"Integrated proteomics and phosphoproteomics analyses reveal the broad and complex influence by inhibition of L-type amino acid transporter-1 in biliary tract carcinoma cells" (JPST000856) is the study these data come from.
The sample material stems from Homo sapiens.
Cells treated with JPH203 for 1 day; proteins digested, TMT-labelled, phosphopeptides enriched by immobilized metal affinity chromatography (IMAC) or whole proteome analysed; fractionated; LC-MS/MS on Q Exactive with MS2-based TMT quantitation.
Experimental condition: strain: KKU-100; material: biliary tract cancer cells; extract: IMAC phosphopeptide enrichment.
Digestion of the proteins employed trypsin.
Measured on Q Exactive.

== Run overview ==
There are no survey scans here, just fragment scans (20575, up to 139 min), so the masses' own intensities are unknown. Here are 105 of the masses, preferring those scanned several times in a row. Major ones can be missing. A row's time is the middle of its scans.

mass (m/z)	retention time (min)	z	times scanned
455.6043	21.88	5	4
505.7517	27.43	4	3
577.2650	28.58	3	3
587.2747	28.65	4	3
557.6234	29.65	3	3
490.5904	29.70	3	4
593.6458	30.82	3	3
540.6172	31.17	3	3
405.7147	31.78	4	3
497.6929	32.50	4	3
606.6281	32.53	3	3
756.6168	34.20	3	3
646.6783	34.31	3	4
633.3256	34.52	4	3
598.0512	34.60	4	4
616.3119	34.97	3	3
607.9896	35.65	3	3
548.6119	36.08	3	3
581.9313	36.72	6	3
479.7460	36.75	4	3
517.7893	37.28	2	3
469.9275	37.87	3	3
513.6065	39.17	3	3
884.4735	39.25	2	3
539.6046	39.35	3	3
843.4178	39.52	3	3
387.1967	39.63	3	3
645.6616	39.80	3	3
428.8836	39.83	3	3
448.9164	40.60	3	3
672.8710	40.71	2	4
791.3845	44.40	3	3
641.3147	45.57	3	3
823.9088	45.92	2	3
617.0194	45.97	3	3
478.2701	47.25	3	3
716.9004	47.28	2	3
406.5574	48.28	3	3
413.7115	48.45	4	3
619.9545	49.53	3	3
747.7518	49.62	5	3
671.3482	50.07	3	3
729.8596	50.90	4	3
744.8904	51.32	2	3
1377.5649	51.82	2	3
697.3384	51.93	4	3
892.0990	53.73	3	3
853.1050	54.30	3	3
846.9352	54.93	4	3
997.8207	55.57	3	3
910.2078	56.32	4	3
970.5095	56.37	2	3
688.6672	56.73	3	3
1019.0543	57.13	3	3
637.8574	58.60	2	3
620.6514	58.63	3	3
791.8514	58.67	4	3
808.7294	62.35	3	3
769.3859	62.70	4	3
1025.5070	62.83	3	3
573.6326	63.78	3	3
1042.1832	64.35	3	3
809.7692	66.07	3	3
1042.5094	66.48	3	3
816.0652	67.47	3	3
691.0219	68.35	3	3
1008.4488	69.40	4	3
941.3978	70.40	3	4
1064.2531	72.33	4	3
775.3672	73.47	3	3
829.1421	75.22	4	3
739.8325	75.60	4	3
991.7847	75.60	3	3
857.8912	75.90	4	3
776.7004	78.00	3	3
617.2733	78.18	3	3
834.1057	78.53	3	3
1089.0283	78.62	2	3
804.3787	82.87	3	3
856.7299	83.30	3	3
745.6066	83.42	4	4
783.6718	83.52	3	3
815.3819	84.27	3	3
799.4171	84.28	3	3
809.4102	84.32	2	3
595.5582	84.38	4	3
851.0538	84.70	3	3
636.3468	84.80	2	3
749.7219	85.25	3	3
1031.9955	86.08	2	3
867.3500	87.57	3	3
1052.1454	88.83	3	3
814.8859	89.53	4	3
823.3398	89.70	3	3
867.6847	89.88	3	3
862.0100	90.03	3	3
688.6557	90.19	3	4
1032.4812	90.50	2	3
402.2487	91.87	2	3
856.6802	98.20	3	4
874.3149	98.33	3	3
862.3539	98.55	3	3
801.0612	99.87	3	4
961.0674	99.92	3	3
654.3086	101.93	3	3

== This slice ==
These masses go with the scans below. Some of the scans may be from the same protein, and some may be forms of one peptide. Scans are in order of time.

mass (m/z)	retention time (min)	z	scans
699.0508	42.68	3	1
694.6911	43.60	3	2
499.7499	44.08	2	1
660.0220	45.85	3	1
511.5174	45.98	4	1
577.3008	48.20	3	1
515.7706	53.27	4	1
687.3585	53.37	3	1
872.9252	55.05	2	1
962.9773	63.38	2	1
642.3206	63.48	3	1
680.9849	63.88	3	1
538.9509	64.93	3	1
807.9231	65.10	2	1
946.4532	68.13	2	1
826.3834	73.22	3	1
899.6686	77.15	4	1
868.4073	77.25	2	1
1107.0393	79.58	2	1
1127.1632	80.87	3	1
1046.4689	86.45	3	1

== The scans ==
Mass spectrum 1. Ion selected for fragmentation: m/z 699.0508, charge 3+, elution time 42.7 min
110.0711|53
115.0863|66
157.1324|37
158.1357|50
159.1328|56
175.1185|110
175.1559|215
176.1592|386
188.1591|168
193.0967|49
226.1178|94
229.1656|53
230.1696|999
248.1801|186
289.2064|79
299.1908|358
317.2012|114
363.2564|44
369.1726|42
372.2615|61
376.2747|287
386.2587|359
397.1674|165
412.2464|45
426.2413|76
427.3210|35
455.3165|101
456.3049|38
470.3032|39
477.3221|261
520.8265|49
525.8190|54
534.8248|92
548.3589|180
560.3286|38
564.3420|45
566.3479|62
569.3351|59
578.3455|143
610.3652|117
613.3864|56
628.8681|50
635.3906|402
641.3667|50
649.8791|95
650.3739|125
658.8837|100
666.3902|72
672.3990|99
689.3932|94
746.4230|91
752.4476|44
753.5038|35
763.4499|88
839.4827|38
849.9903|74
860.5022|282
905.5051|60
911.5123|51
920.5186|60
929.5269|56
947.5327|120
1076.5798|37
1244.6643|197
Matches:
* [TMT6plex]-S[Phospho]PK[TMT6plex]PAESPQSATK[TMT6plex], probability 99%
From: Zinc finger protein 318 (ZNF318, Q5VUA4)
Labelled peaks:
m/z 230.1696: cleaved tag
m/z 369.1726: a1
m/z 376.2747: y1
m/z 397.1674: b1
m/z 426.2413: b3 2+
m/z 477.3221: y2
m/z 525.8190: b6-H3PO4 2+
m/z 548.3589: y3
m/z 569.3351: b7-H3PO4 2+
m/z 635.3906: y4
m/z 666.3902: precursor-H3PO4 3+
m/z 746.4230: y5-NH3
m/z 752.4476: internal PK[TMT6plex]PAE
m/z 753.5038: b3-H3PO4
m/z 763.4499: y5
m/z 839.4827: internal PK[TMT6plex]PAES
m/z 849.9903: y12 2+
m/z 860.5022: y6
m/z 929.5269: y7-H2O
m/z 947.5327: y7
m/z 1076.5798: y8
m/z 1244.6643: y10

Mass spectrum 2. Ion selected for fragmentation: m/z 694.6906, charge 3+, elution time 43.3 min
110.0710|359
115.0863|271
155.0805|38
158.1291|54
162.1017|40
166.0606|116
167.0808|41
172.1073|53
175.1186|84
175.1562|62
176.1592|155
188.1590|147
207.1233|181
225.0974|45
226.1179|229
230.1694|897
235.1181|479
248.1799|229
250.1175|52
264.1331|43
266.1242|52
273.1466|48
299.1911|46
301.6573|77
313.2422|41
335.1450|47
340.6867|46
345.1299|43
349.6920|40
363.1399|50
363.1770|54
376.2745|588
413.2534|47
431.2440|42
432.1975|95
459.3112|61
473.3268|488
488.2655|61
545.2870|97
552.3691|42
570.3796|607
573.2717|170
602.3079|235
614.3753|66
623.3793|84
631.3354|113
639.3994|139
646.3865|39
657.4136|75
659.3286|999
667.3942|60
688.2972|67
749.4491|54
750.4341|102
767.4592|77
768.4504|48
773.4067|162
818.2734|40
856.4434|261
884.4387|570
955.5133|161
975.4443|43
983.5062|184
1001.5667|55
Matches:
* [TMT6plex]-GSGGGGGPQVPHQS[Phospho]PPK[TMT6plex], probability 99%
From: Protein FAM53C (FAM53C, Q9NYF3)
Labelled peaks:
m/z 110.0710: Imm-H
m/z 155.0805: internal GP
m/z 207.1233: internal PH-CO
m/z 226.1179: internal PQ
m/z 230.1694: cleaved tag
m/z 235.1181: internal PH
m/z 266.1242: internal HQ
m/z 363.1770: internal PHQ
m/z 376.2745: y1
m/z 431.2440: b3
m/z 473.3268: y2
m/z 488.2655: b4
m/z 545.2870: b5
m/z 552.3691: y3-H2O
m/z 570.3796: y3
m/z 602.3079: b6
m/z 631.3354: a7
m/z 639.3994: y4-H3PO4
m/z 659.3286: b7
m/z 767.4592: y5-H3PO4
m/z 856.4434: a9
m/z 884.4387: b9
m/z 955.5133: a10
m/z 983.5062: b10
m/z 1001.5667: y7-H3PO4

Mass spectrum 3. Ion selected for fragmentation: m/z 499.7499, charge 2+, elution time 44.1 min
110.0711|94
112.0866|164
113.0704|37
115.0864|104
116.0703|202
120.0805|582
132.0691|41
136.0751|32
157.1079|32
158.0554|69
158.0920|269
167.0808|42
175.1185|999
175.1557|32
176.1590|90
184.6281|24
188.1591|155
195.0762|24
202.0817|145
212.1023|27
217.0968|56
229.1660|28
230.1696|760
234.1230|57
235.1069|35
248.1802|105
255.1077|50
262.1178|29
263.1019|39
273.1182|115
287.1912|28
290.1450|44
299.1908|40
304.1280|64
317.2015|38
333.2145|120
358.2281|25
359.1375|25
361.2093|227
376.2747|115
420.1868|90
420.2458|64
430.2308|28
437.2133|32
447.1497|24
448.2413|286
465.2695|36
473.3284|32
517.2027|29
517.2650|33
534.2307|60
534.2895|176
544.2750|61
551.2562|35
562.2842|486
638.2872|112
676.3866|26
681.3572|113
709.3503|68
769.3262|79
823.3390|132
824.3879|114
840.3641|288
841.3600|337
Matches:
* [TMT6plex]-MSTAM[Oxidation]GR, probability 80%
From: Gamma-interferon-inducible protein 16 (IFI16, Q16666), if the peptide is right
Labelled peaks:
m/z 112.0866: Imm-R-NH3
m/z 157.1079: y1-H2O
m/z 158.0920: y1-NH3
m/z 175.1185: y1
m/z 217.0968: y4-NH3 2+
m/z 230.1696: cleaved tag
m/z 333.2145: a1
m/z 361.2093: b1
m/z 420.2458: a2
m/z 430.2308: b2-H2O
m/z 448.2413: b2
m/z 534.2307: y5-NH3
m/z 551.2562: y5
m/z 638.2872: y6
m/z 824.3879: b6

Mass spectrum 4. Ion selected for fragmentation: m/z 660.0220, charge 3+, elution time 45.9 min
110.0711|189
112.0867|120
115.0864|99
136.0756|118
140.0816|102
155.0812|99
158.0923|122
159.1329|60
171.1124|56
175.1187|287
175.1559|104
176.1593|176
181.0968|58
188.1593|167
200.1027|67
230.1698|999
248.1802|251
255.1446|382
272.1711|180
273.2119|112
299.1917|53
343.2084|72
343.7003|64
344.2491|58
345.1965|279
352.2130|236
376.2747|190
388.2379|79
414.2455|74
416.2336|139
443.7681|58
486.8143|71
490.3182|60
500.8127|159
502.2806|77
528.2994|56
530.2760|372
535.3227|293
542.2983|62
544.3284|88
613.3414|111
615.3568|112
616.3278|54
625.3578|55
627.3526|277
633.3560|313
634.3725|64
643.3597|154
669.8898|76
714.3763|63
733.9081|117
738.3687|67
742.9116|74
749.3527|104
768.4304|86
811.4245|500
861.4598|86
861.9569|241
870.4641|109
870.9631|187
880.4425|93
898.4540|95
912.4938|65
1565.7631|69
Matches:
* [TMT6plex]-DANIK[TMT6plex]S[Phospho]PTAQAAPR, probability 90%
* [TMT6plex]-DANIK[TMT6plex]SPT[Phospho]AQAAPR, probability 10%
Too few site-determining ions to place the modification firmly.
From: Isoform 2 of KH domain-containing RNA-binding protein QKI (QKI, Q96PU8-3) (or a close relative)
Labelled peaks (best match):
m/z 112.0867: Imm-R-NH3
m/z 158.0923: y1-NH3
m/z 175.1187: y1
m/z 230.1698: cleaved tag
m/z 255.1446: y2-NH3
m/z 272.1711: y2
m/z 343.2084: y3
m/z 345.1965: b1
m/z 388.2379: a2
m/z 414.2455: y4
m/z 416.2336: b2
m/z 500.8127: b5 2+
m/z 502.2806: a3
m/z 530.2760: b3
m/z 535.3227: b6-H3PO4 2+
m/z 542.2983: y5
m/z 613.3414: y6
m/z 634.3725: b8-H3PO4 2+
m/z 643.3597: b4
m/z 669.8898: b9-H3PO4 2+

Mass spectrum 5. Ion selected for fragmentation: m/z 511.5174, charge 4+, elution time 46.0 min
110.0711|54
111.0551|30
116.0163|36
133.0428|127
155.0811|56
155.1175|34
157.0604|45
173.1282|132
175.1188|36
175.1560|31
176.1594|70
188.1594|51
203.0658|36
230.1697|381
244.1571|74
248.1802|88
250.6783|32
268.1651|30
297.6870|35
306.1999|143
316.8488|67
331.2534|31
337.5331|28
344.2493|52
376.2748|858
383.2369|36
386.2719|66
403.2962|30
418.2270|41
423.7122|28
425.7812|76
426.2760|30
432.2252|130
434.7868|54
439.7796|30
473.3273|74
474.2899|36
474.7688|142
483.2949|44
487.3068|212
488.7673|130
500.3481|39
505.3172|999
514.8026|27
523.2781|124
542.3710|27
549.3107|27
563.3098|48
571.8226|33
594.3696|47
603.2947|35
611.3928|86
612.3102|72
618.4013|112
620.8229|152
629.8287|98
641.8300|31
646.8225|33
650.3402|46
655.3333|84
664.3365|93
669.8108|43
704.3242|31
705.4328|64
Matches:
* [TMT6plex]-RRS[Phospho]PGLC[Carbamidomethyl]SDSLEK[TMT6plex], probability 99%
From: Zinc finger protein 318 (ZNF318, Q5VUA4)
Labelled peaks:
m/z 133.0428: Imm-C(cam)
m/z 155.0811: internal PG
m/z 203.0658: internal SD
m/z 230.1697: cleaved tag
m/z 244.1571: y2-H2O 2+
m/z 268.1651: internal PGL
m/z 306.1999: b3-H3PO4 2+
m/z 376.2748: y1
m/z 383.2369: b5-H3PO4 2+
m/z 386.2719: b1
m/z 423.7122: b5-NH3 2+
m/z 432.2252: b5 2+
m/z 439.7796: b6-H3PO4 2+
m/z 487.3068: y2-H2O
m/z 488.7673: b6 2+
m/z 505.3172: y2
m/z 542.3710: b2
m/z 563.3098: b8-H3PO4 2+
m/z 603.2947: b8-H2O 2+
m/z 611.3928: b3-H3PO4
m/z 618.4013: y3
m/z 620.8229: b9-H3PO4 2+
m/z 664.3365: b10-H3PO4 2+
m/z 669.8108: b9 2+
m/z 704.3242: b10-H2O 2+
m/z 705.4328: y4

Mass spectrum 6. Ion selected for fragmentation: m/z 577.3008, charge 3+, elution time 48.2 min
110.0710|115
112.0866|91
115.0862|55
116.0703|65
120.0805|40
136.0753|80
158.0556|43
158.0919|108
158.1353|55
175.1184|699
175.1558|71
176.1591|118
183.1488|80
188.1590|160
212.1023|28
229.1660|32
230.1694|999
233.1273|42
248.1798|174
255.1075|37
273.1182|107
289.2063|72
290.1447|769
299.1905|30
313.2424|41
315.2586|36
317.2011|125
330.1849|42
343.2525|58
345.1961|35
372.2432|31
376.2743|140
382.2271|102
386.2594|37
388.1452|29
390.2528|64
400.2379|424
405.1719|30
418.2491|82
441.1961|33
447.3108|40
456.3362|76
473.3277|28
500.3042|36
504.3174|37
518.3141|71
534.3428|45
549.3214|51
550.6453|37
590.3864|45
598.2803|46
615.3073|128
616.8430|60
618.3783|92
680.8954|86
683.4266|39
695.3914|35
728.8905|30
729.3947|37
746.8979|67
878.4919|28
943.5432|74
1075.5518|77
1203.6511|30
Matches:
* [TMT6plex]-ST[Phospho]PYK[TMT6plex]PIDDR, probability 85%
* [TMT6plex]-STPY[Phospho]K[TMT6plex]PIDDR, probability 15%
Too few site-determining ions to place the modification firmly.
From: ATPase family gene 2 protein homolog A (AFG2A, Q8NB90)
Labelled peaks (best match):
m/z 112.0866: Imm-R-NH3
m/z 136.0753: Imm-Y
m/z 158.0919: y1-NH3
m/z 175.1184: y1
m/z 230.1694: cleaved tag
m/z 273.1182: y2-NH3
m/z 289.2063: a1
m/z 290.1447: y2
m/z 317.2011: b1
m/z 388.1452: y3-NH3
m/z 400.2379: b2-H3PO4
m/z 405.1719: y3
m/z 441.1961: internal PIDD
m/z 598.2803: y5-NH3
m/z 615.3073: y5
m/z 616.8430: y8 2+
m/z 618.3783: internal PYK[TMT6plex]
m/z 683.4266: internal K[TMT6plex]PID
m/z 943.5432: internal PYK[TMT6plex]PID

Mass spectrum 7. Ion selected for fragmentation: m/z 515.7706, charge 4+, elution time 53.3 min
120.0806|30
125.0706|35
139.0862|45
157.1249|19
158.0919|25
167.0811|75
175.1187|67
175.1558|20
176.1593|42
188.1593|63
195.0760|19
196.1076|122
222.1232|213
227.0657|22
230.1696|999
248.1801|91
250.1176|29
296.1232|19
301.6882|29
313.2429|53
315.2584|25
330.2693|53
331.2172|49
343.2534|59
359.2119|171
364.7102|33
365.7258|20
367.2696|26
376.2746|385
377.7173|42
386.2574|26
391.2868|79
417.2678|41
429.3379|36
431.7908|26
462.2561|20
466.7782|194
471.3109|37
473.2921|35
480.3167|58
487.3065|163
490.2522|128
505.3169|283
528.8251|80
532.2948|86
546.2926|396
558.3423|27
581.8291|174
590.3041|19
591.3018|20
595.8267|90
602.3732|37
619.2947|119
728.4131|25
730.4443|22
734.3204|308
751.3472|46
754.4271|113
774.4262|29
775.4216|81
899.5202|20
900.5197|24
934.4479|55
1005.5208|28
Matches:
* [TMT6plex]-EMEDK[TMT6plex]VTS[Phospho]PEK[TMT6plex], probability 80%
* [TMT6plex]-EMEDK[TMT6plex]VT[Phospho]SPEK[TMT6plex], probability 15%
Too few site-determining ions to place the modification firmly.
From: cAMP-regulated phosphoprotein 19 (ARPP19, P56211)
Labelled peaks (best match):
m/z 230.1696: cleaved tag
m/z 301.6882: y3 2+
m/z 331.2172: a1
m/z 359.2119: b1
m/z 376.2746: y1
m/z 462.2561: a2
m/z 487.3065: y2-H2O
m/z 490.2522: b2
m/z 505.3169: y2
m/z 546.2926: b5 2+
m/z 591.3018: a3
m/z 595.8267: b6 2+
m/z 602.3732: y3
m/z 619.2947: b3
m/z 734.3204: b4

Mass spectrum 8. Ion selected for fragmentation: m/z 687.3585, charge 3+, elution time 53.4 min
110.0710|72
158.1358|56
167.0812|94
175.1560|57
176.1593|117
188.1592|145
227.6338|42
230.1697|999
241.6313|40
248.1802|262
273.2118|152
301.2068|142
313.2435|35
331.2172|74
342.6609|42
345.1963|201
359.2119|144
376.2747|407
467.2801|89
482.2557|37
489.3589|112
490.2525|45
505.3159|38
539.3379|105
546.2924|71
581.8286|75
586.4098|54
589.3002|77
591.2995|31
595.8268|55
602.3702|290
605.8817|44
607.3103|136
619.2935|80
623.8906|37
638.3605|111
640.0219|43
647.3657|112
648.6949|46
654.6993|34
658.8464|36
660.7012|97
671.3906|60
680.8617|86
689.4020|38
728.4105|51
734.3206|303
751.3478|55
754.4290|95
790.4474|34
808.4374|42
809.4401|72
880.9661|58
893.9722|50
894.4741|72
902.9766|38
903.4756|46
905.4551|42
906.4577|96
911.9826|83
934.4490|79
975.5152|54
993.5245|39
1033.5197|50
Matches:
* [TMT6plex]-EMEDK[TMT6plex]VTS[Phospho]PEK[TMT6plex], probability 55%
* [TMT6plex]-EMEDK[TMT6plex]VT[Phospho]SPEK[TMT6plex], probability 40%
Too few site-determining ions to place the modification firmly.
From: cAMP-regulated phosphoprotein 19 (ARPP19, P56211)
Labelled peaks (best match):
m/z 230.1697: cleaved tag
m/z 331.2172: a1
m/z 359.2119: b1
m/z 376.2747: y1
m/z 490.2525: b2
m/z 505.3159: y2
m/z 546.2924: b5 2+
m/z 591.2995: a3
m/z 595.8268: b6 2+
m/z 602.3702: y3
m/z 619.2935: b3
m/z 654.6993: precursor-H3PO4 3+
m/z 671.3906: y4-H3PO4
m/z 680.8617: b8-H3PO4 2+
m/z 734.3206: b4

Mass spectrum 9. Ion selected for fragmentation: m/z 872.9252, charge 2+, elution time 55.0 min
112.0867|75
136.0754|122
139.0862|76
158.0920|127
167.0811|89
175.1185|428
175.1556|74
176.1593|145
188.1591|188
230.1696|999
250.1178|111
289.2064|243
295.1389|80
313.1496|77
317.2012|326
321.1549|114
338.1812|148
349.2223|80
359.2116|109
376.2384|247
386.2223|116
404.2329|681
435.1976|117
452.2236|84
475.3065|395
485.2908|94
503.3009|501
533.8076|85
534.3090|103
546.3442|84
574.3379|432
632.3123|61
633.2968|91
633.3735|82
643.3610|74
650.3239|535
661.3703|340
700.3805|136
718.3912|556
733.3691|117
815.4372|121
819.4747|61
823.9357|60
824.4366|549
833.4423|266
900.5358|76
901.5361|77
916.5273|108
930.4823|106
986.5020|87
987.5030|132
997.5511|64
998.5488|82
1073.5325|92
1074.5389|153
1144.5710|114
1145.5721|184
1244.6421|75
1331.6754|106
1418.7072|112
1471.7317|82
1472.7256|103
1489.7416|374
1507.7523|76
Matches:
* [TMT6plex]-SSVASGPIS[Phospho]PTNYR, probability 99%
From: 3'-5' exoribonuclease HELZ2 (HELZ2, Q9BYK8)
Labelled peaks:
m/z 112.0867: Imm-R-NH3
m/z 136.0754: Imm-Y
m/z 158.0920: y1-NH3
m/z 175.1185: y1
m/z 230.1696: cleaved tag
m/z 289.2064: a1
m/z 295.1389: internal PTN-H2O
m/z 313.1496: internal PTN
m/z 317.2012: b1
m/z 321.1549: y2-NH3
m/z 338.1812: y2
m/z 376.2384: a2
m/z 386.2223: b2-H2O
m/z 404.2329: b2
m/z 435.1976: y3-NH3
m/z 452.2236: y3
m/z 475.3065: a3
m/z 485.2908: b3-H2O
m/z 503.3009: b3
m/z 546.3442: a4
m/z 574.3379: b4
m/z 632.3123: y5-H2O
m/z 633.2968: y5-NH3
m/z 633.3735: a5
m/z 643.3610: b5-H2O
m/z 650.3239: y5
m/z 661.3703: b5
m/z 700.3805: b6-H2O
m/z 718.3912: b6
m/z 815.4372: b7
m/z 823.9357: precursor-H3PO4 2+
m/z 986.5020: y9-H3PO4
m/z 997.5511: b9-H3PO4
m/z 1073.5325: y10-H3PO4
m/z 1144.5710: y11-H3PO4

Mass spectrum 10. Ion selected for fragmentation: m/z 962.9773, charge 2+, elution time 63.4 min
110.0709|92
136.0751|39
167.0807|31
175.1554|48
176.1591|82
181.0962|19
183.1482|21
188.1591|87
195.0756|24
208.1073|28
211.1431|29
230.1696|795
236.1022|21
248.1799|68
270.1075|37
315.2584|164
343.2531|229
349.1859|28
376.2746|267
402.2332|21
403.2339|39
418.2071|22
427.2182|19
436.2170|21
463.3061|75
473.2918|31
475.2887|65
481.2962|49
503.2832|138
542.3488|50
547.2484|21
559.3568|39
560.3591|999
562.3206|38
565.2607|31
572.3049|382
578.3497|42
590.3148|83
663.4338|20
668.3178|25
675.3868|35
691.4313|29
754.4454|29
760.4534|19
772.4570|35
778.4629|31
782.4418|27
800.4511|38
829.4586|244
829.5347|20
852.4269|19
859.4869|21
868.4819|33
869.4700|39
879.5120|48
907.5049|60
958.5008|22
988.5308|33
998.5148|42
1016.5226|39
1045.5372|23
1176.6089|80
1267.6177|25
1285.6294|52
Matches:
* [TMT6plex]-LC[Carbamidomethyl]S[Phospho]PLSEPGDPSK[TMT6plex], probability 50%
* [TMT6plex]-LC[Carbamidomethyl]SPLS[Phospho]EPGDPSK[TMT6plex], probability 45%
Too few site-determining ions to place the modification firmly.
From: Zinc finger protein 318 (ZNF318, Q5VUA4)
Labelled peaks (best match):
m/z 183.1482: internal PL-CO
m/z 211.1431: internal PL
m/z 230.1696: cleaved tag
m/z 270.1075: internal PGD
m/z 315.2584: a1
m/z 343.2531: b1
m/z 376.2746: y1
m/z 427.2182: internal PLSE
m/z 463.3061: y2
m/z 475.2887: a2
m/z 503.2832: b2
m/z 542.3488: y3-H2O
m/z 560.3591: y3
m/z 572.3049: b3-H3PO4
m/z 675.3868: y4
m/z 782.4418: b5-H3PO4
m/z 829.4586: y6
m/z 869.4700: b6-H3PO4
m/z 958.5008: y7
m/z 998.5148: b7-H3PO4
m/z 1045.5372: y8
m/z 1267.6177: b10-H3PO4

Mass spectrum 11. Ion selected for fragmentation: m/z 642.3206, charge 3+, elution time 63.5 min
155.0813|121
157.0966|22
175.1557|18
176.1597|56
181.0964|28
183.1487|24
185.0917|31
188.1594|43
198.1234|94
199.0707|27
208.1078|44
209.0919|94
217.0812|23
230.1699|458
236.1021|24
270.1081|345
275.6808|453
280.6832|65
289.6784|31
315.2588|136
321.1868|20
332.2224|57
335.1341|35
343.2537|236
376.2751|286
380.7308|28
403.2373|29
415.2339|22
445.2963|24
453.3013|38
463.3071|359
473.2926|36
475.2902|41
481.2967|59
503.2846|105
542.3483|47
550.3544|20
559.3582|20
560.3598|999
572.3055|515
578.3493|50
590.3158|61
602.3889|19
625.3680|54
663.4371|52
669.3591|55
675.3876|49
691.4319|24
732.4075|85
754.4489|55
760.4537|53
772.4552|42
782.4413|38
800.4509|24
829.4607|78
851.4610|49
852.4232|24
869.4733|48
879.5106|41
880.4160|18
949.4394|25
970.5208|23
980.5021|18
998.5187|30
Matches:
* [TMT6plex]-LC[Carbamidomethyl]S[Phospho]PLSEPGDPSK[TMT6plex], probability 90%
* [TMT6plex]-LC[Carbamidomethyl]SPLS[Phospho]EPGDPSK[TMT6plex], probability 10%
Too few site-determining ions to place the modification firmly.
From: Zinc finger protein 318 (ZNF318, Q5VUA4)
Labelled peaks (best match):
m/z 155.0813: internal PG
m/z 157.0966: internal PS-CO
m/z 185.0917: internal PS
m/z 199.0707: internal SE-H2O
m/z 217.0812: internal SE
m/z 230.1699: cleaved tag
m/z 270.1081: internal PGD
m/z 280.6832: y3 2+
m/z 315.2588: a1
m/z 343.2537: b1
m/z 376.2751: y1
m/z 415.2339: y6 2+
m/z 445.2963: y2-H2O
m/z 463.3071: y2
m/z 475.2902: a2
m/z 503.2846: b2
m/z 542.3483: y3-H2O
m/z 560.3598: y3
m/z 572.3055: b3-H3PO4
m/z 669.3591: b4-H3PO4
m/z 675.3876: y4
m/z 732.4075: y5
m/z 782.4413: b5-H3PO4
m/z 829.4607: y6
m/z 852.4232: a5
m/z 869.4733: b6-H3PO4
m/z 880.4160: b5
m/z 949.4394: b6-H2O
m/z 998.5187: b7-H3PO4

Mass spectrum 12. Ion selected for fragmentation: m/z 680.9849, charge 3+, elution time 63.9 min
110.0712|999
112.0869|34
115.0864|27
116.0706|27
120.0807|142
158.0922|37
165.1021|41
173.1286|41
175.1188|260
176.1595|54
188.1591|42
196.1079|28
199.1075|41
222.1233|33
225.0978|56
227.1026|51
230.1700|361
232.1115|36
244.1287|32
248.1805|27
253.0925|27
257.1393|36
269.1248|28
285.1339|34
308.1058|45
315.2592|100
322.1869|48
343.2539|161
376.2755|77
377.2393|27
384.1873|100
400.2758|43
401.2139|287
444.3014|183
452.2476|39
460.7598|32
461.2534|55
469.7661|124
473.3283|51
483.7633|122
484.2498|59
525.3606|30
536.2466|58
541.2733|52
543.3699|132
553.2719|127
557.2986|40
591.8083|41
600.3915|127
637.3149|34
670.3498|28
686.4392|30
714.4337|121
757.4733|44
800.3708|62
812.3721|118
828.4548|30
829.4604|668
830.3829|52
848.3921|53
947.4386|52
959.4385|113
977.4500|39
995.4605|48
Matches:
* [TMT6plex]-ITVGNDHFC[Carbamidomethyl]VST[Phospho]PER, probability 95%
From: Zinc finger protein 318 (ZNF318, Q5VUA4)
Labelled peaks:
m/z 110.0712: Imm-H
m/z 112.0869: Imm-R-NH3
m/z 120.0807: Imm-F
m/z 158.0922: y1-NH3
m/z 175.1188: y1
m/z 199.1075: internal PE-CO
m/z 225.0978: internal DH-CO
m/z 227.1026: internal PE
m/z 230.1700: cleaved tag
m/z 253.0925: internal DH
m/z 257.1393: internal HF-CO
m/z 285.1339: internal HF
m/z 308.1058: internal FC[Carbamidomethyl]
m/z 315.2592: a1
m/z 343.2539: b1
m/z 384.1873: y3-NH3
m/z 401.2139: y3
m/z 444.3014: b2
m/z 483.7633: b7 2+
m/z 484.2498: y4-H3PO4
m/z 525.3606: b3-H2O
m/z 543.3699: b3
m/z 557.2986: b8 2+
m/z 600.3915: b4
m/z 637.3149: b9 2+
m/z 670.3498: y6-H3PO4
m/z 686.4392: a5
m/z 714.4337: b5
m/z 829.4604: b6
m/z 830.3829: y7-H3PO4
m/z 977.4500: y8-H3PO4

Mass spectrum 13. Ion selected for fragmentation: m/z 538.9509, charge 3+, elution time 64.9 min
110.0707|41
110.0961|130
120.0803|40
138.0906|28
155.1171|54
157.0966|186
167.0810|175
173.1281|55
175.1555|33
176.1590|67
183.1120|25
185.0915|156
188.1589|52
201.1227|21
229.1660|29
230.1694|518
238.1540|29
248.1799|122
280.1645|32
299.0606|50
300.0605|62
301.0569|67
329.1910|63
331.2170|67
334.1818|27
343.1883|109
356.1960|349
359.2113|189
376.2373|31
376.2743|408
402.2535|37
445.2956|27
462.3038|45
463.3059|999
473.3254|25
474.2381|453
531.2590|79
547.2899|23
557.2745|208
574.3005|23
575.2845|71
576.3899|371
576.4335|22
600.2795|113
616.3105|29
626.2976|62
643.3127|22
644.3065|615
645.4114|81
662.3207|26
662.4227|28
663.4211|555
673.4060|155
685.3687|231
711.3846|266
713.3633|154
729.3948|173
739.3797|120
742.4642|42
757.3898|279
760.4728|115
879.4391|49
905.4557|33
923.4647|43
Matches:
* [TMT6plex]-EDTS[Phospho]LPSLSK[TMT6plex], probability 98%
From: Rho GTPase-activating protein 35 (ARHGAP35, Q9NRY4)
Labelled peaks:
m/z 157.0966: internal PS-CO
m/z 167.0810: internal PS-H2O
m/z 173.1281: internal SL-CO
m/z 183.1120: internal SL-H2O
m/z 185.0915: internal PS
m/z 201.1227: internal SL
m/z 230.1694: cleaved tag
m/z 331.2170: a1
m/z 359.2113: b1
m/z 376.2743: y1
m/z 445.2956: y2-H2O
m/z 463.3059: y2
m/z 474.2381: b2
m/z 547.2899: a3
m/z 557.2745: b3-H2O
m/z 575.2845: b3
m/z 576.3899: y3
m/z 644.3065: b4-H3PO4
m/z 645.4114: y4-H2O
m/z 663.4211: y4
m/z 742.4642: y5-H2O
m/z 757.3898: b5-H3PO4
m/z 760.4728: y5

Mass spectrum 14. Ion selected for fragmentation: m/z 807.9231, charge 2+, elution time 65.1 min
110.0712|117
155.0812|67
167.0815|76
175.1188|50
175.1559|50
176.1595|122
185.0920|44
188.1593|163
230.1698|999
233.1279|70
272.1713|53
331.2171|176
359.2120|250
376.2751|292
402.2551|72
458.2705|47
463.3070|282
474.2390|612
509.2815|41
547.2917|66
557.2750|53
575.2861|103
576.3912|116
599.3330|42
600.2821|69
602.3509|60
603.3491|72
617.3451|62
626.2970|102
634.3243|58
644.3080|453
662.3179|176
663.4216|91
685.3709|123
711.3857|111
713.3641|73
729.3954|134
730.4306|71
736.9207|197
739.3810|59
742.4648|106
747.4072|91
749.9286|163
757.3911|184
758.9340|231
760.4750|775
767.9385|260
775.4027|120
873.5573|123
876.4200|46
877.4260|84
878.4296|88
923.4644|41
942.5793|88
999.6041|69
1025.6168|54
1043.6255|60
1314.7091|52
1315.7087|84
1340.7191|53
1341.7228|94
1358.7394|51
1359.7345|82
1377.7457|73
Same neutral mass as scan 13, in a different charge state and at about the same time. Shared peaks include that scan's b1, b2, b3, y1, y2, y3, y4 and y5.
Matches:
* [TMT6plex]-EDTS[Phospho]LPSLSK[TMT6plex], probability 95%
From: Rho GTPase-activating protein 35 (ARHGAP35, Q9NRY4)
Labelled peaks:
m/z 167.0815: internal PS-H2O
m/z 185.0920: internal PS
m/z 230.1698: cleaved tag
m/z 331.2171: a1
m/z 359.2120: b1
m/z 376.2751: y1
m/z 463.3070: y2
m/z 474.2390: b2
m/z 547.2917: a3
m/z 557.2750: b3-H2O
m/z 575.2861: b3
m/z 576.3912: y3
m/z 644.3080: b4-H3PO4
m/z 663.4216: y4
m/z 742.4648: y5-H2O
m/z 757.3911: b5-H3PO4
m/z 758.9340: precursor-H3PO4 2+
m/z 760.4750: y5
m/z 873.5573: y6
m/z 942.5793: y7-H3PO4
m/z 1043.6255: y8-H3PO4

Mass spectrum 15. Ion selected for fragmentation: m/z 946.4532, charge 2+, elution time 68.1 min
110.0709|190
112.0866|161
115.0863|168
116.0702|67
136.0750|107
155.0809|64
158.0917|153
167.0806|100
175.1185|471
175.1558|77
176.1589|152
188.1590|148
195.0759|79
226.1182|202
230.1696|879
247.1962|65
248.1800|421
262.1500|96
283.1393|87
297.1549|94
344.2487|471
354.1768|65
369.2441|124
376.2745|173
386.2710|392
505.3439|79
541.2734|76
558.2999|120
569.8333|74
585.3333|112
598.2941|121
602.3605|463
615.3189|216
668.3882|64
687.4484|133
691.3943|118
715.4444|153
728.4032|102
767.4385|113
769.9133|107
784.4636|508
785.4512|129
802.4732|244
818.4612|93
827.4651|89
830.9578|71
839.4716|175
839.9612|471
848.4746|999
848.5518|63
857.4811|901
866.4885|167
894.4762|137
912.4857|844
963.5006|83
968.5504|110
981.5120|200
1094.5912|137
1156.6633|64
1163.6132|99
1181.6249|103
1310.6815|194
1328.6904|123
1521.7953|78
Matches:
* [TMT6plex]-RFS[Phospho]LS[Phospho]PSLGPQASR, probability 60%
* [TMT6plex]-RFS[Phospho]LSPS[Phospho]LGPQASR, probability 40%
Too few site-determining ions to place the modification firmly.
From: Protein FAM53C (FAM53C, Q9NYF3)
Labelled peaks (best match):
m/z 112.0866: Imm-R-NH3
m/z 158.0917: y1-NH3
m/z 175.1185: y1
m/z 230.1696: cleaved tag
m/z 262.1500: y2
m/z 283.1393: internal GPQ
m/z 297.1549: internal PQA
m/z 354.1768: internal GPQA
m/z 386.2710: b1
m/z 505.3439: a2
m/z 541.2734: y5-NH3
m/z 558.2999: y5
m/z 598.2941: y6-NH3
m/z 602.3605: b3-H3PO4
m/z 615.3189: y6
m/z 715.4444: b4-H3PO4
m/z 728.4032: y7
m/z 894.4762: y9-H2O
m/z 912.4857: y9
m/z 981.5120: y10-H3PO4
m/z 1094.5912: y11-H3PO4

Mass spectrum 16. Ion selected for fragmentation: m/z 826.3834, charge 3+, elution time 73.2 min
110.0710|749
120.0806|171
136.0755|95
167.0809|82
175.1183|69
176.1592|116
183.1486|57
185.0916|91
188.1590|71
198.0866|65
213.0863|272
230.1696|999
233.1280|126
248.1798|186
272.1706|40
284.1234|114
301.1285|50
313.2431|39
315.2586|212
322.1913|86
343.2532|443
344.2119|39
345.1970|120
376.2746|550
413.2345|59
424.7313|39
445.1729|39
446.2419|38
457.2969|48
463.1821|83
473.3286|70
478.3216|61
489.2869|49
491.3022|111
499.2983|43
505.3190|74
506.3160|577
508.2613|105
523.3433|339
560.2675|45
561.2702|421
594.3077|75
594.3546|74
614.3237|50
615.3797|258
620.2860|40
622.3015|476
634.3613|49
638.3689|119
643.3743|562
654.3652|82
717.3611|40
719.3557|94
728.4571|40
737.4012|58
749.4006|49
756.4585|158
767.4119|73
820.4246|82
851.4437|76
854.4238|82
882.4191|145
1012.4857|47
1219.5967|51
Matches:
* [TMT6plex]-DYNPYPYSDAINT[Phospho]YDK[TMT6plex], probability 95%
From: CLIP-associating protein 1 (CLASP1, Q7Z460)
Labelled peaks:
m/z 136.0755: Imm-Y
m/z 230.1696: cleaved tag
m/z 345.1970: b1
m/z 376.2746: y1
m/z 463.1821: internal PYSD
m/z 491.3022: y2
m/z 508.2613: b2
m/z 594.3077: a3
m/z 622.3015: b3
m/z 654.3652: y3
m/z 719.3557: b4
m/z 737.4012: y4-H3PO4
m/z 851.4437: y5-H3PO4
m/z 854.4238: a5
m/z 882.4191: b5

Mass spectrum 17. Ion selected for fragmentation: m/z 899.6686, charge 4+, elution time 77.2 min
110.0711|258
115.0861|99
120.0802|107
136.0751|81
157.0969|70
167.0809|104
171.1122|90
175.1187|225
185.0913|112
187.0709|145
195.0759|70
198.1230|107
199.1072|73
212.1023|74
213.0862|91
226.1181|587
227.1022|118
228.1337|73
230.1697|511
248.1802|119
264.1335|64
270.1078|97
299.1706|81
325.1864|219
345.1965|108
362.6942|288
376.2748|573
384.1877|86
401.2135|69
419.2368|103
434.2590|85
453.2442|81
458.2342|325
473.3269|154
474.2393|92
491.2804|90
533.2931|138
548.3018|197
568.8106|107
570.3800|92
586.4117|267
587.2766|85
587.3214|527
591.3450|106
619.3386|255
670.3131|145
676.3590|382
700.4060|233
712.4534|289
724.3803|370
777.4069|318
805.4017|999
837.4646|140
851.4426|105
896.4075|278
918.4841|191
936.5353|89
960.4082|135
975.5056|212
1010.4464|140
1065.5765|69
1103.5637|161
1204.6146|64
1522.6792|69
Matches:
* [TMT6plex]-GFGGAGELGQTPQVQAALS[Phospho]VSQENPEM[Oxidation]EGPER, probability 45%
* [TMT6plex]-GFGGAGELGQTPQVQAALSVS[Phospho]QENPEM[Oxidation]EGPER, probability 35%
* [TMT6plex]-GFGGAGELGQT[Phospho]PQVQAALSVSQENPEM[Oxidation]EGPER, probability 10%
Too few site-determining ions to place the modification firmly.
From: Golgi membrane protein 1 (GOLM1, Q8NBJ4)
Labelled peaks (best match):
m/z 120.0802: Imm-F
m/z 175.1187: y1
m/z 230.1697: cleaved tag
m/z 299.1706: internal LGQ
m/z 325.1864: internal PQV
m/z 384.1877: y3-NH3
m/z 401.2135: y3
m/z 434.2590: b2
m/z 453.2442: internal PQVQ
m/z 458.2342: y4
m/z 491.2804: b3
m/z 548.3018: b4
m/z 587.2766: y5
m/z 591.3450: a5
m/z 619.3386: b5
m/z 670.3131: y6-CH4SO
m/z 676.3590: b6
m/z 777.4069: a7
m/z 805.4017: b7
m/z 896.4075: y8-CH4SO
m/z 918.4841: b8
m/z 960.4082: y8
m/z 975.5056: b9
m/z 1010.4464: y9-CH4SO
m/z 1103.5637: b10
m/z 1204.6146: b11

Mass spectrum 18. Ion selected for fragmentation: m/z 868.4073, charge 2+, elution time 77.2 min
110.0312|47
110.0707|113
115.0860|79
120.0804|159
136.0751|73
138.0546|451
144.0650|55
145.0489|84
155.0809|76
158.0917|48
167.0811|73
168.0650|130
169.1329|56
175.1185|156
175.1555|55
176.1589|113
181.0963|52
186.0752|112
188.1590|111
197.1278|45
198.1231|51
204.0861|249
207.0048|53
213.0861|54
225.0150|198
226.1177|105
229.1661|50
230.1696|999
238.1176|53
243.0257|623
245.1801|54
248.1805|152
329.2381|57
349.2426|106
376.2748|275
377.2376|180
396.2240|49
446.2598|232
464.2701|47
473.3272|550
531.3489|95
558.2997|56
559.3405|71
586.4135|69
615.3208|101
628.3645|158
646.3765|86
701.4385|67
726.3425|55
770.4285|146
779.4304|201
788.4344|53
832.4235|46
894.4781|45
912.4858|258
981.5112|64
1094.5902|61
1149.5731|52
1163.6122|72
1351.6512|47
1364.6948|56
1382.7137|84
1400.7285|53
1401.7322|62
Matches:
* [TMT6plex]-FS[Phospho]LS[Phospho]PSLGPQASR, probability 95%
From: Protein FAM53C (FAM53C, Q9NYF3)
Labelled peaks:
m/z 120.0804: Imm-F
m/z 158.0917: y1-NH3
m/z 175.1185: y1
m/z 230.1696: cleaved tag
m/z 349.2426: a1
m/z 377.2376: b1
m/z 446.2598: b2-H3PO4
m/z 558.2997: y5
m/z 559.3405: b3-H3PO4
m/z 615.3208: y6
m/z 726.3425: b4-H3PO4
m/z 894.4781: y9-H2O
m/z 912.4858: y9
m/z 981.5112: y10-H3PO4
m/z 1094.5902: y11-H3PO4

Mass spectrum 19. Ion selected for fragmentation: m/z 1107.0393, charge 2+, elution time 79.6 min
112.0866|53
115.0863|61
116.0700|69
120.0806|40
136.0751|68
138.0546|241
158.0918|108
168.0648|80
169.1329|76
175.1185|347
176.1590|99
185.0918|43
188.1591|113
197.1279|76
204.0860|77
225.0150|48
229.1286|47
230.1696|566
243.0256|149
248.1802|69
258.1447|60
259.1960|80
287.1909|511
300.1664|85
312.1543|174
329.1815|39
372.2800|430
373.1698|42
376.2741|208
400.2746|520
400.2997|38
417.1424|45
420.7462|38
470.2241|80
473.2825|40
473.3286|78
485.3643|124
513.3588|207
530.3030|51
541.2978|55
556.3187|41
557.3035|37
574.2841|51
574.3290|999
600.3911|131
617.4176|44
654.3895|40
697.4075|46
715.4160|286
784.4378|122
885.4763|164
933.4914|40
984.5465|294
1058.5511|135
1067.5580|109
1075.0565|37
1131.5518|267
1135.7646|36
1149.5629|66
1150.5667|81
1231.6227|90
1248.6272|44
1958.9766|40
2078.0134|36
Matches:
* [TMT6plex]-GLLSDSMT[Phospho]DVPVDTGVAAR, probability 85%
* [TMT6plex]-GLLSDS[Phospho]MTDVPVDTGVAAR, probability 15%
Too few site-determining ions to place the modification firmly.
From: Tumor protein D54 (TPD52L2, O43399)
Labelled peaks (best match):
m/z 112.0866: Imm-R-NH3
m/z 158.0918: y1-NH3
m/z 169.1329: internal VP-CO
m/z 175.1185: y1
m/z 197.1279: internal VP
m/z 229.1286: y2-NH3
m/z 230.1696: cleaved tag
m/z 258.1447: internal TGV
m/z 259.1960: a1
m/z 287.1909: b1
m/z 300.1664: y3-NH3
m/z 312.1543: internal DVP
m/z 329.1815: internal TGVA
m/z 372.2800: a2
m/z 373.1698: internal VDTG
m/z 400.2746: b2
m/z 470.2241: internal PVDTG
m/z 473.2825: y5
m/z 485.3643: a3
m/z 513.3588: b3
m/z 556.3187: y6-H2O
m/z 557.3035: y6-NH3
m/z 574.3290: y6
m/z 600.3911: b4
m/z 697.4075: b5-H2O
m/z 715.4160: b5
m/z 784.4378: b6-H2O
m/z 885.4763: y9
m/z 933.4914: b7
m/z 984.5465: y10
m/z 1131.5518: b9-H3PO4

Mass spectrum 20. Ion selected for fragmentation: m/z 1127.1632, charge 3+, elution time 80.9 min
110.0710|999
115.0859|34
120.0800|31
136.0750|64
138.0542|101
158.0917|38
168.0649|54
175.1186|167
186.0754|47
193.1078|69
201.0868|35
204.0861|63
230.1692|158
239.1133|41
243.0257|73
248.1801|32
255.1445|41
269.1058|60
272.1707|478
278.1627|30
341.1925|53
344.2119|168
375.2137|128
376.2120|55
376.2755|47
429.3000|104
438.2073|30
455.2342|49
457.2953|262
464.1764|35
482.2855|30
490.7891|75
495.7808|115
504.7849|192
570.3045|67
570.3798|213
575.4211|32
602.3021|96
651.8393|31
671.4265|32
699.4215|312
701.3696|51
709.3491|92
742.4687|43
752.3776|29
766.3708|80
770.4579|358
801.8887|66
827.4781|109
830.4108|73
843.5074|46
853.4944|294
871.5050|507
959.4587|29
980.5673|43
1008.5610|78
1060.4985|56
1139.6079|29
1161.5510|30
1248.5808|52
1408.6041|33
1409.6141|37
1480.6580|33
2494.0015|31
Matches:
* [TMT6plex]-NIIEATHMYDNAAEAC[Carbamidomethyl]STTEEVFNS[Phospho]PR, probability 99%
From: Rho GTPase-activating protein 35 (ARHGAP35, Q9NRY4)
Labelled peaks:
m/z 110.0710: Imm-H
m/z 120.0800: Imm-F
m/z 136.0750: Imm-Y
m/z 158.0917: y1-NH3
m/z 175.1186: y1
m/z 201.0868: internal EA
m/z 230.1692: cleaved tag
m/z 239.1133: internal TH
m/z 255.1445: y2-NH3
m/z 269.1058: internal HM
m/z 272.1707: y2
m/z 341.1925: y3-H3PO4
m/z 344.2119: b1
m/z 429.3000: a2
m/z 455.2342: y4-H3PO4
m/z 457.2953: b2
m/z 464.1764: internal YDNA
m/z 495.7808: b7-H2O 2+
m/z 504.7849: b7 2+
m/z 570.3045: b8 2+
m/z 570.3798: b3
m/z 602.3021: y5-H3PO4
m/z 651.8393: b9 2+
m/z 671.4265: a4
m/z 699.4215: b4
m/z 701.3696: y6-H3PO4
m/z 709.3491: b10 2+
m/z 766.3708: b11 2+
m/z 770.4579: b5
m/z 801.8887: b12 2+
m/z 830.4108: y7-H3PO4
m/z 843.5074: a6
m/z 853.4944: b6-H2O
m/z 871.5050: b6
m/z 959.4587: y8-H3PO4
m/z 980.5673: a7
m/z 1008.5610: b7
m/z 1060.4985: y9-H3PO4
m/z 1139.6079: b8
m/z 1161.5510: y10-H3PO4
m/z 1248.5808: y11-H3PO4
m/z 1408.6041: y12-H3PO4
m/z 1409.6141: y12-H3PO4 isotope

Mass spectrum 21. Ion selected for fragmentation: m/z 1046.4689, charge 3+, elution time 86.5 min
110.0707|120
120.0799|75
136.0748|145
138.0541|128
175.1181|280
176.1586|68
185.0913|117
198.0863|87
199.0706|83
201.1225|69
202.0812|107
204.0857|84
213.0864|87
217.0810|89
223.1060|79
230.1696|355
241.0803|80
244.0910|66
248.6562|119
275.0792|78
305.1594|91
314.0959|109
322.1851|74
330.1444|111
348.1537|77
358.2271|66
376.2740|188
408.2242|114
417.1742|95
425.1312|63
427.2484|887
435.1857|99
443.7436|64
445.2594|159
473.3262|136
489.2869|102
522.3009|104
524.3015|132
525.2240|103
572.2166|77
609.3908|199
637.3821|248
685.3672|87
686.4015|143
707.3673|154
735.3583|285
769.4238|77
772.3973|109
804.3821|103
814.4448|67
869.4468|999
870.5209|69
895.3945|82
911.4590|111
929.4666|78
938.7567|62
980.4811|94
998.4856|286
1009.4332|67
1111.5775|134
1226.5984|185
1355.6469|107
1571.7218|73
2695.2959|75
Matches:
* [TMT6plex]-AGS[Phospho]PLC[Carbamidomethyl]NSNLQDSEEDIEPSYSLFR, probability 99%
From: Rho GTPase-activating protein 35 (ARHGAP35, Q9NRY4)
Labelled peaks:
m/z 120.0799: Imm-F
m/z 136.0748: Imm-Y
m/z 175.1181: y1
m/z 185.0913: internal PS
m/z 199.0706: internal SE-H2O
m/z 201.1225: internal SL
m/z 202.0812: internal NS
m/z 217.0810: internal SE
m/z 230.1696: cleaved tag
m/z 244.0910: internal QD
m/z 275.0792: internal C[Carbamidomethyl]N
m/z 305.1594: y2-NH3
m/z 322.1851: y2
m/z 330.1444: internal PSY-H2O
m/z 348.1537: internal PSY
m/z 358.2271: b2
m/z 427.2484: b3-H3PO4
m/z 435.1857: internal PSYS
m/z 522.3009: y4
m/z 524.3015: b4-H3PO4
m/z 525.2240: b3
m/z 637.3821: b5-H3PO4
m/z 685.3672: y5
m/z 707.3673: a5
m/z 735.3583: b5
m/z 772.3973: y6
m/z 869.4468: y7
m/z 895.3945: b6
m/z 911.4590: b7-H3PO4
m/z 980.4811: y8-H2O
m/z 998.4856: y8
m/z 1009.4332: b7
m/z 1111.5775: y9
m/z 1226.5984: y10
m/z 1355.6469: y11
m/z 1571.7218: y13

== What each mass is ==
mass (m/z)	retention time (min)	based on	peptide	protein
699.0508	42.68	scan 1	[TMT6plex]-S[Phospho]PK[TMT6plex]PAESPQSATK[TMT6plex]	ZNF318
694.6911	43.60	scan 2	[TMT6plex]-GSGGGGGPQVPHQS[Phospho]PPK[TMT6plex]	FAM53C
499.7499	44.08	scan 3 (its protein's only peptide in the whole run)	[TMT6plex]-MSTAM[Oxidation]GR (uncertain)	IFI16, if the peptide is right (rests on one peptide)
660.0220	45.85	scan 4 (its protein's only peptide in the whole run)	[TMT6plex]-DANIK[TMT6plex]S[Phospho]PTAQAAPR (site uncertain)	QKI (or a close relative) (rests on one peptide)
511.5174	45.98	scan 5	[TMT6plex]-RRS[Phospho]PGLC[Carbamidomethyl]SDSLEK[TMT6plex]	ZNF318
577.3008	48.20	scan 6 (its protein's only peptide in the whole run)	[TMT6plex]-ST[Phospho]PYK[TMT6plex]PIDDR (site uncertain)	AFG2A (rests on one peptide)
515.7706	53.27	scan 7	[TMT6plex]-EMEDK[TMT6plex]VTS[Phospho]PEK[TMT6plex] (site uncertain)	ARPP19
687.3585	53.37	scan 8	[TMT6plex]-EMEDK[TMT6plex]VTS[Phospho]PEK[TMT6plex] (site uncertain)	ARPP19
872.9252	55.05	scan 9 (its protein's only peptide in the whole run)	[TMT6plex]-SSVASGPIS[Phospho]PTNYR	HELZ2 (rests on one peptide)
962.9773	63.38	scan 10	[TMT6plex]-LC[Carbamidomethyl]S[Phospho]PLSEPGDPSK[TMT6plex] (site uncertain)	ZNF318
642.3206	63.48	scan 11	[TMT6plex]-LC[Carbamidomethyl]S[Phospho]PLSEPGDPSK[TMT6plex] (site uncertain)	ZNF318
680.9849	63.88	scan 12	[TMT6plex]-ITVGNDHFC[Carbamidomethyl]VST[Phospho]PER	ZNF318
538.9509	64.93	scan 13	[TMT6plex]-EDTS[Phospho]LPSLSK[TMT6plex]	ARHGAP35
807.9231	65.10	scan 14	[TMT6plex]-EDTS[Phospho]LPSLSK[TMT6plex]	ARHGAP35
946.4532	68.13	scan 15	[TMT6plex]-RFS[Phospho]LS[Phospho]PSLGPQASR (site uncertain)	FAM53C
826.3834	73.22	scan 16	[TMT6plex]-DYNPYPYSDAINT[Phospho]YDK[TMT6plex]	CLASP1
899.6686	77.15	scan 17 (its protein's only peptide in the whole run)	[TMT6plex]-GFGGAGELGQTPQVQAALS[Phospho]VSQENPEM[Oxidation]EGPER (site uncertain)	GOLM1 (rests on one peptide)
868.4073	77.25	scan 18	[TMT6plex]-FS[Phospho]LS[Phospho]PSLGPQASR	FAM53C
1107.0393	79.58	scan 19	[TMT6plex]-GLLSDSMT[Phospho]DVPVDTGVAAR (site uncertain)	TPD52L2
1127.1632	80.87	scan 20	[TMT6plex]-NIIEATHMYDNAAEAC[Carbamidomethyl]STTEEVFNS[Phospho]PR	ARHGAP35
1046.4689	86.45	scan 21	[TMT6plex]-AGS[Phospho]PLC[Carbamidomethyl]NSNLQDSEEDIEPSYSLFR	ARHGAP35

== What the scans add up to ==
- Scans 1, 5, 10, 11 and 12: 4 peptides of Zinc finger protein 318 (ZNF318, Q5VUA4). These scans cover residues 134-146, 150-164, 1037-1049 and 2187-2199 of its 2279 residues.
- Scans 2, 15 and 18: 3 peptides of Protein FAM53C (FAM53C, Q9NYF3). These scans cover residues 149-165 and 230-243 of its 392 residues.
- Scans 13, 14, 20 and 21: 3 peptides of Rho GTPase-activating protein 35 (ARHGAP35, Q9NRY4). These scans cover residues 946-1007 of its 1499 residues.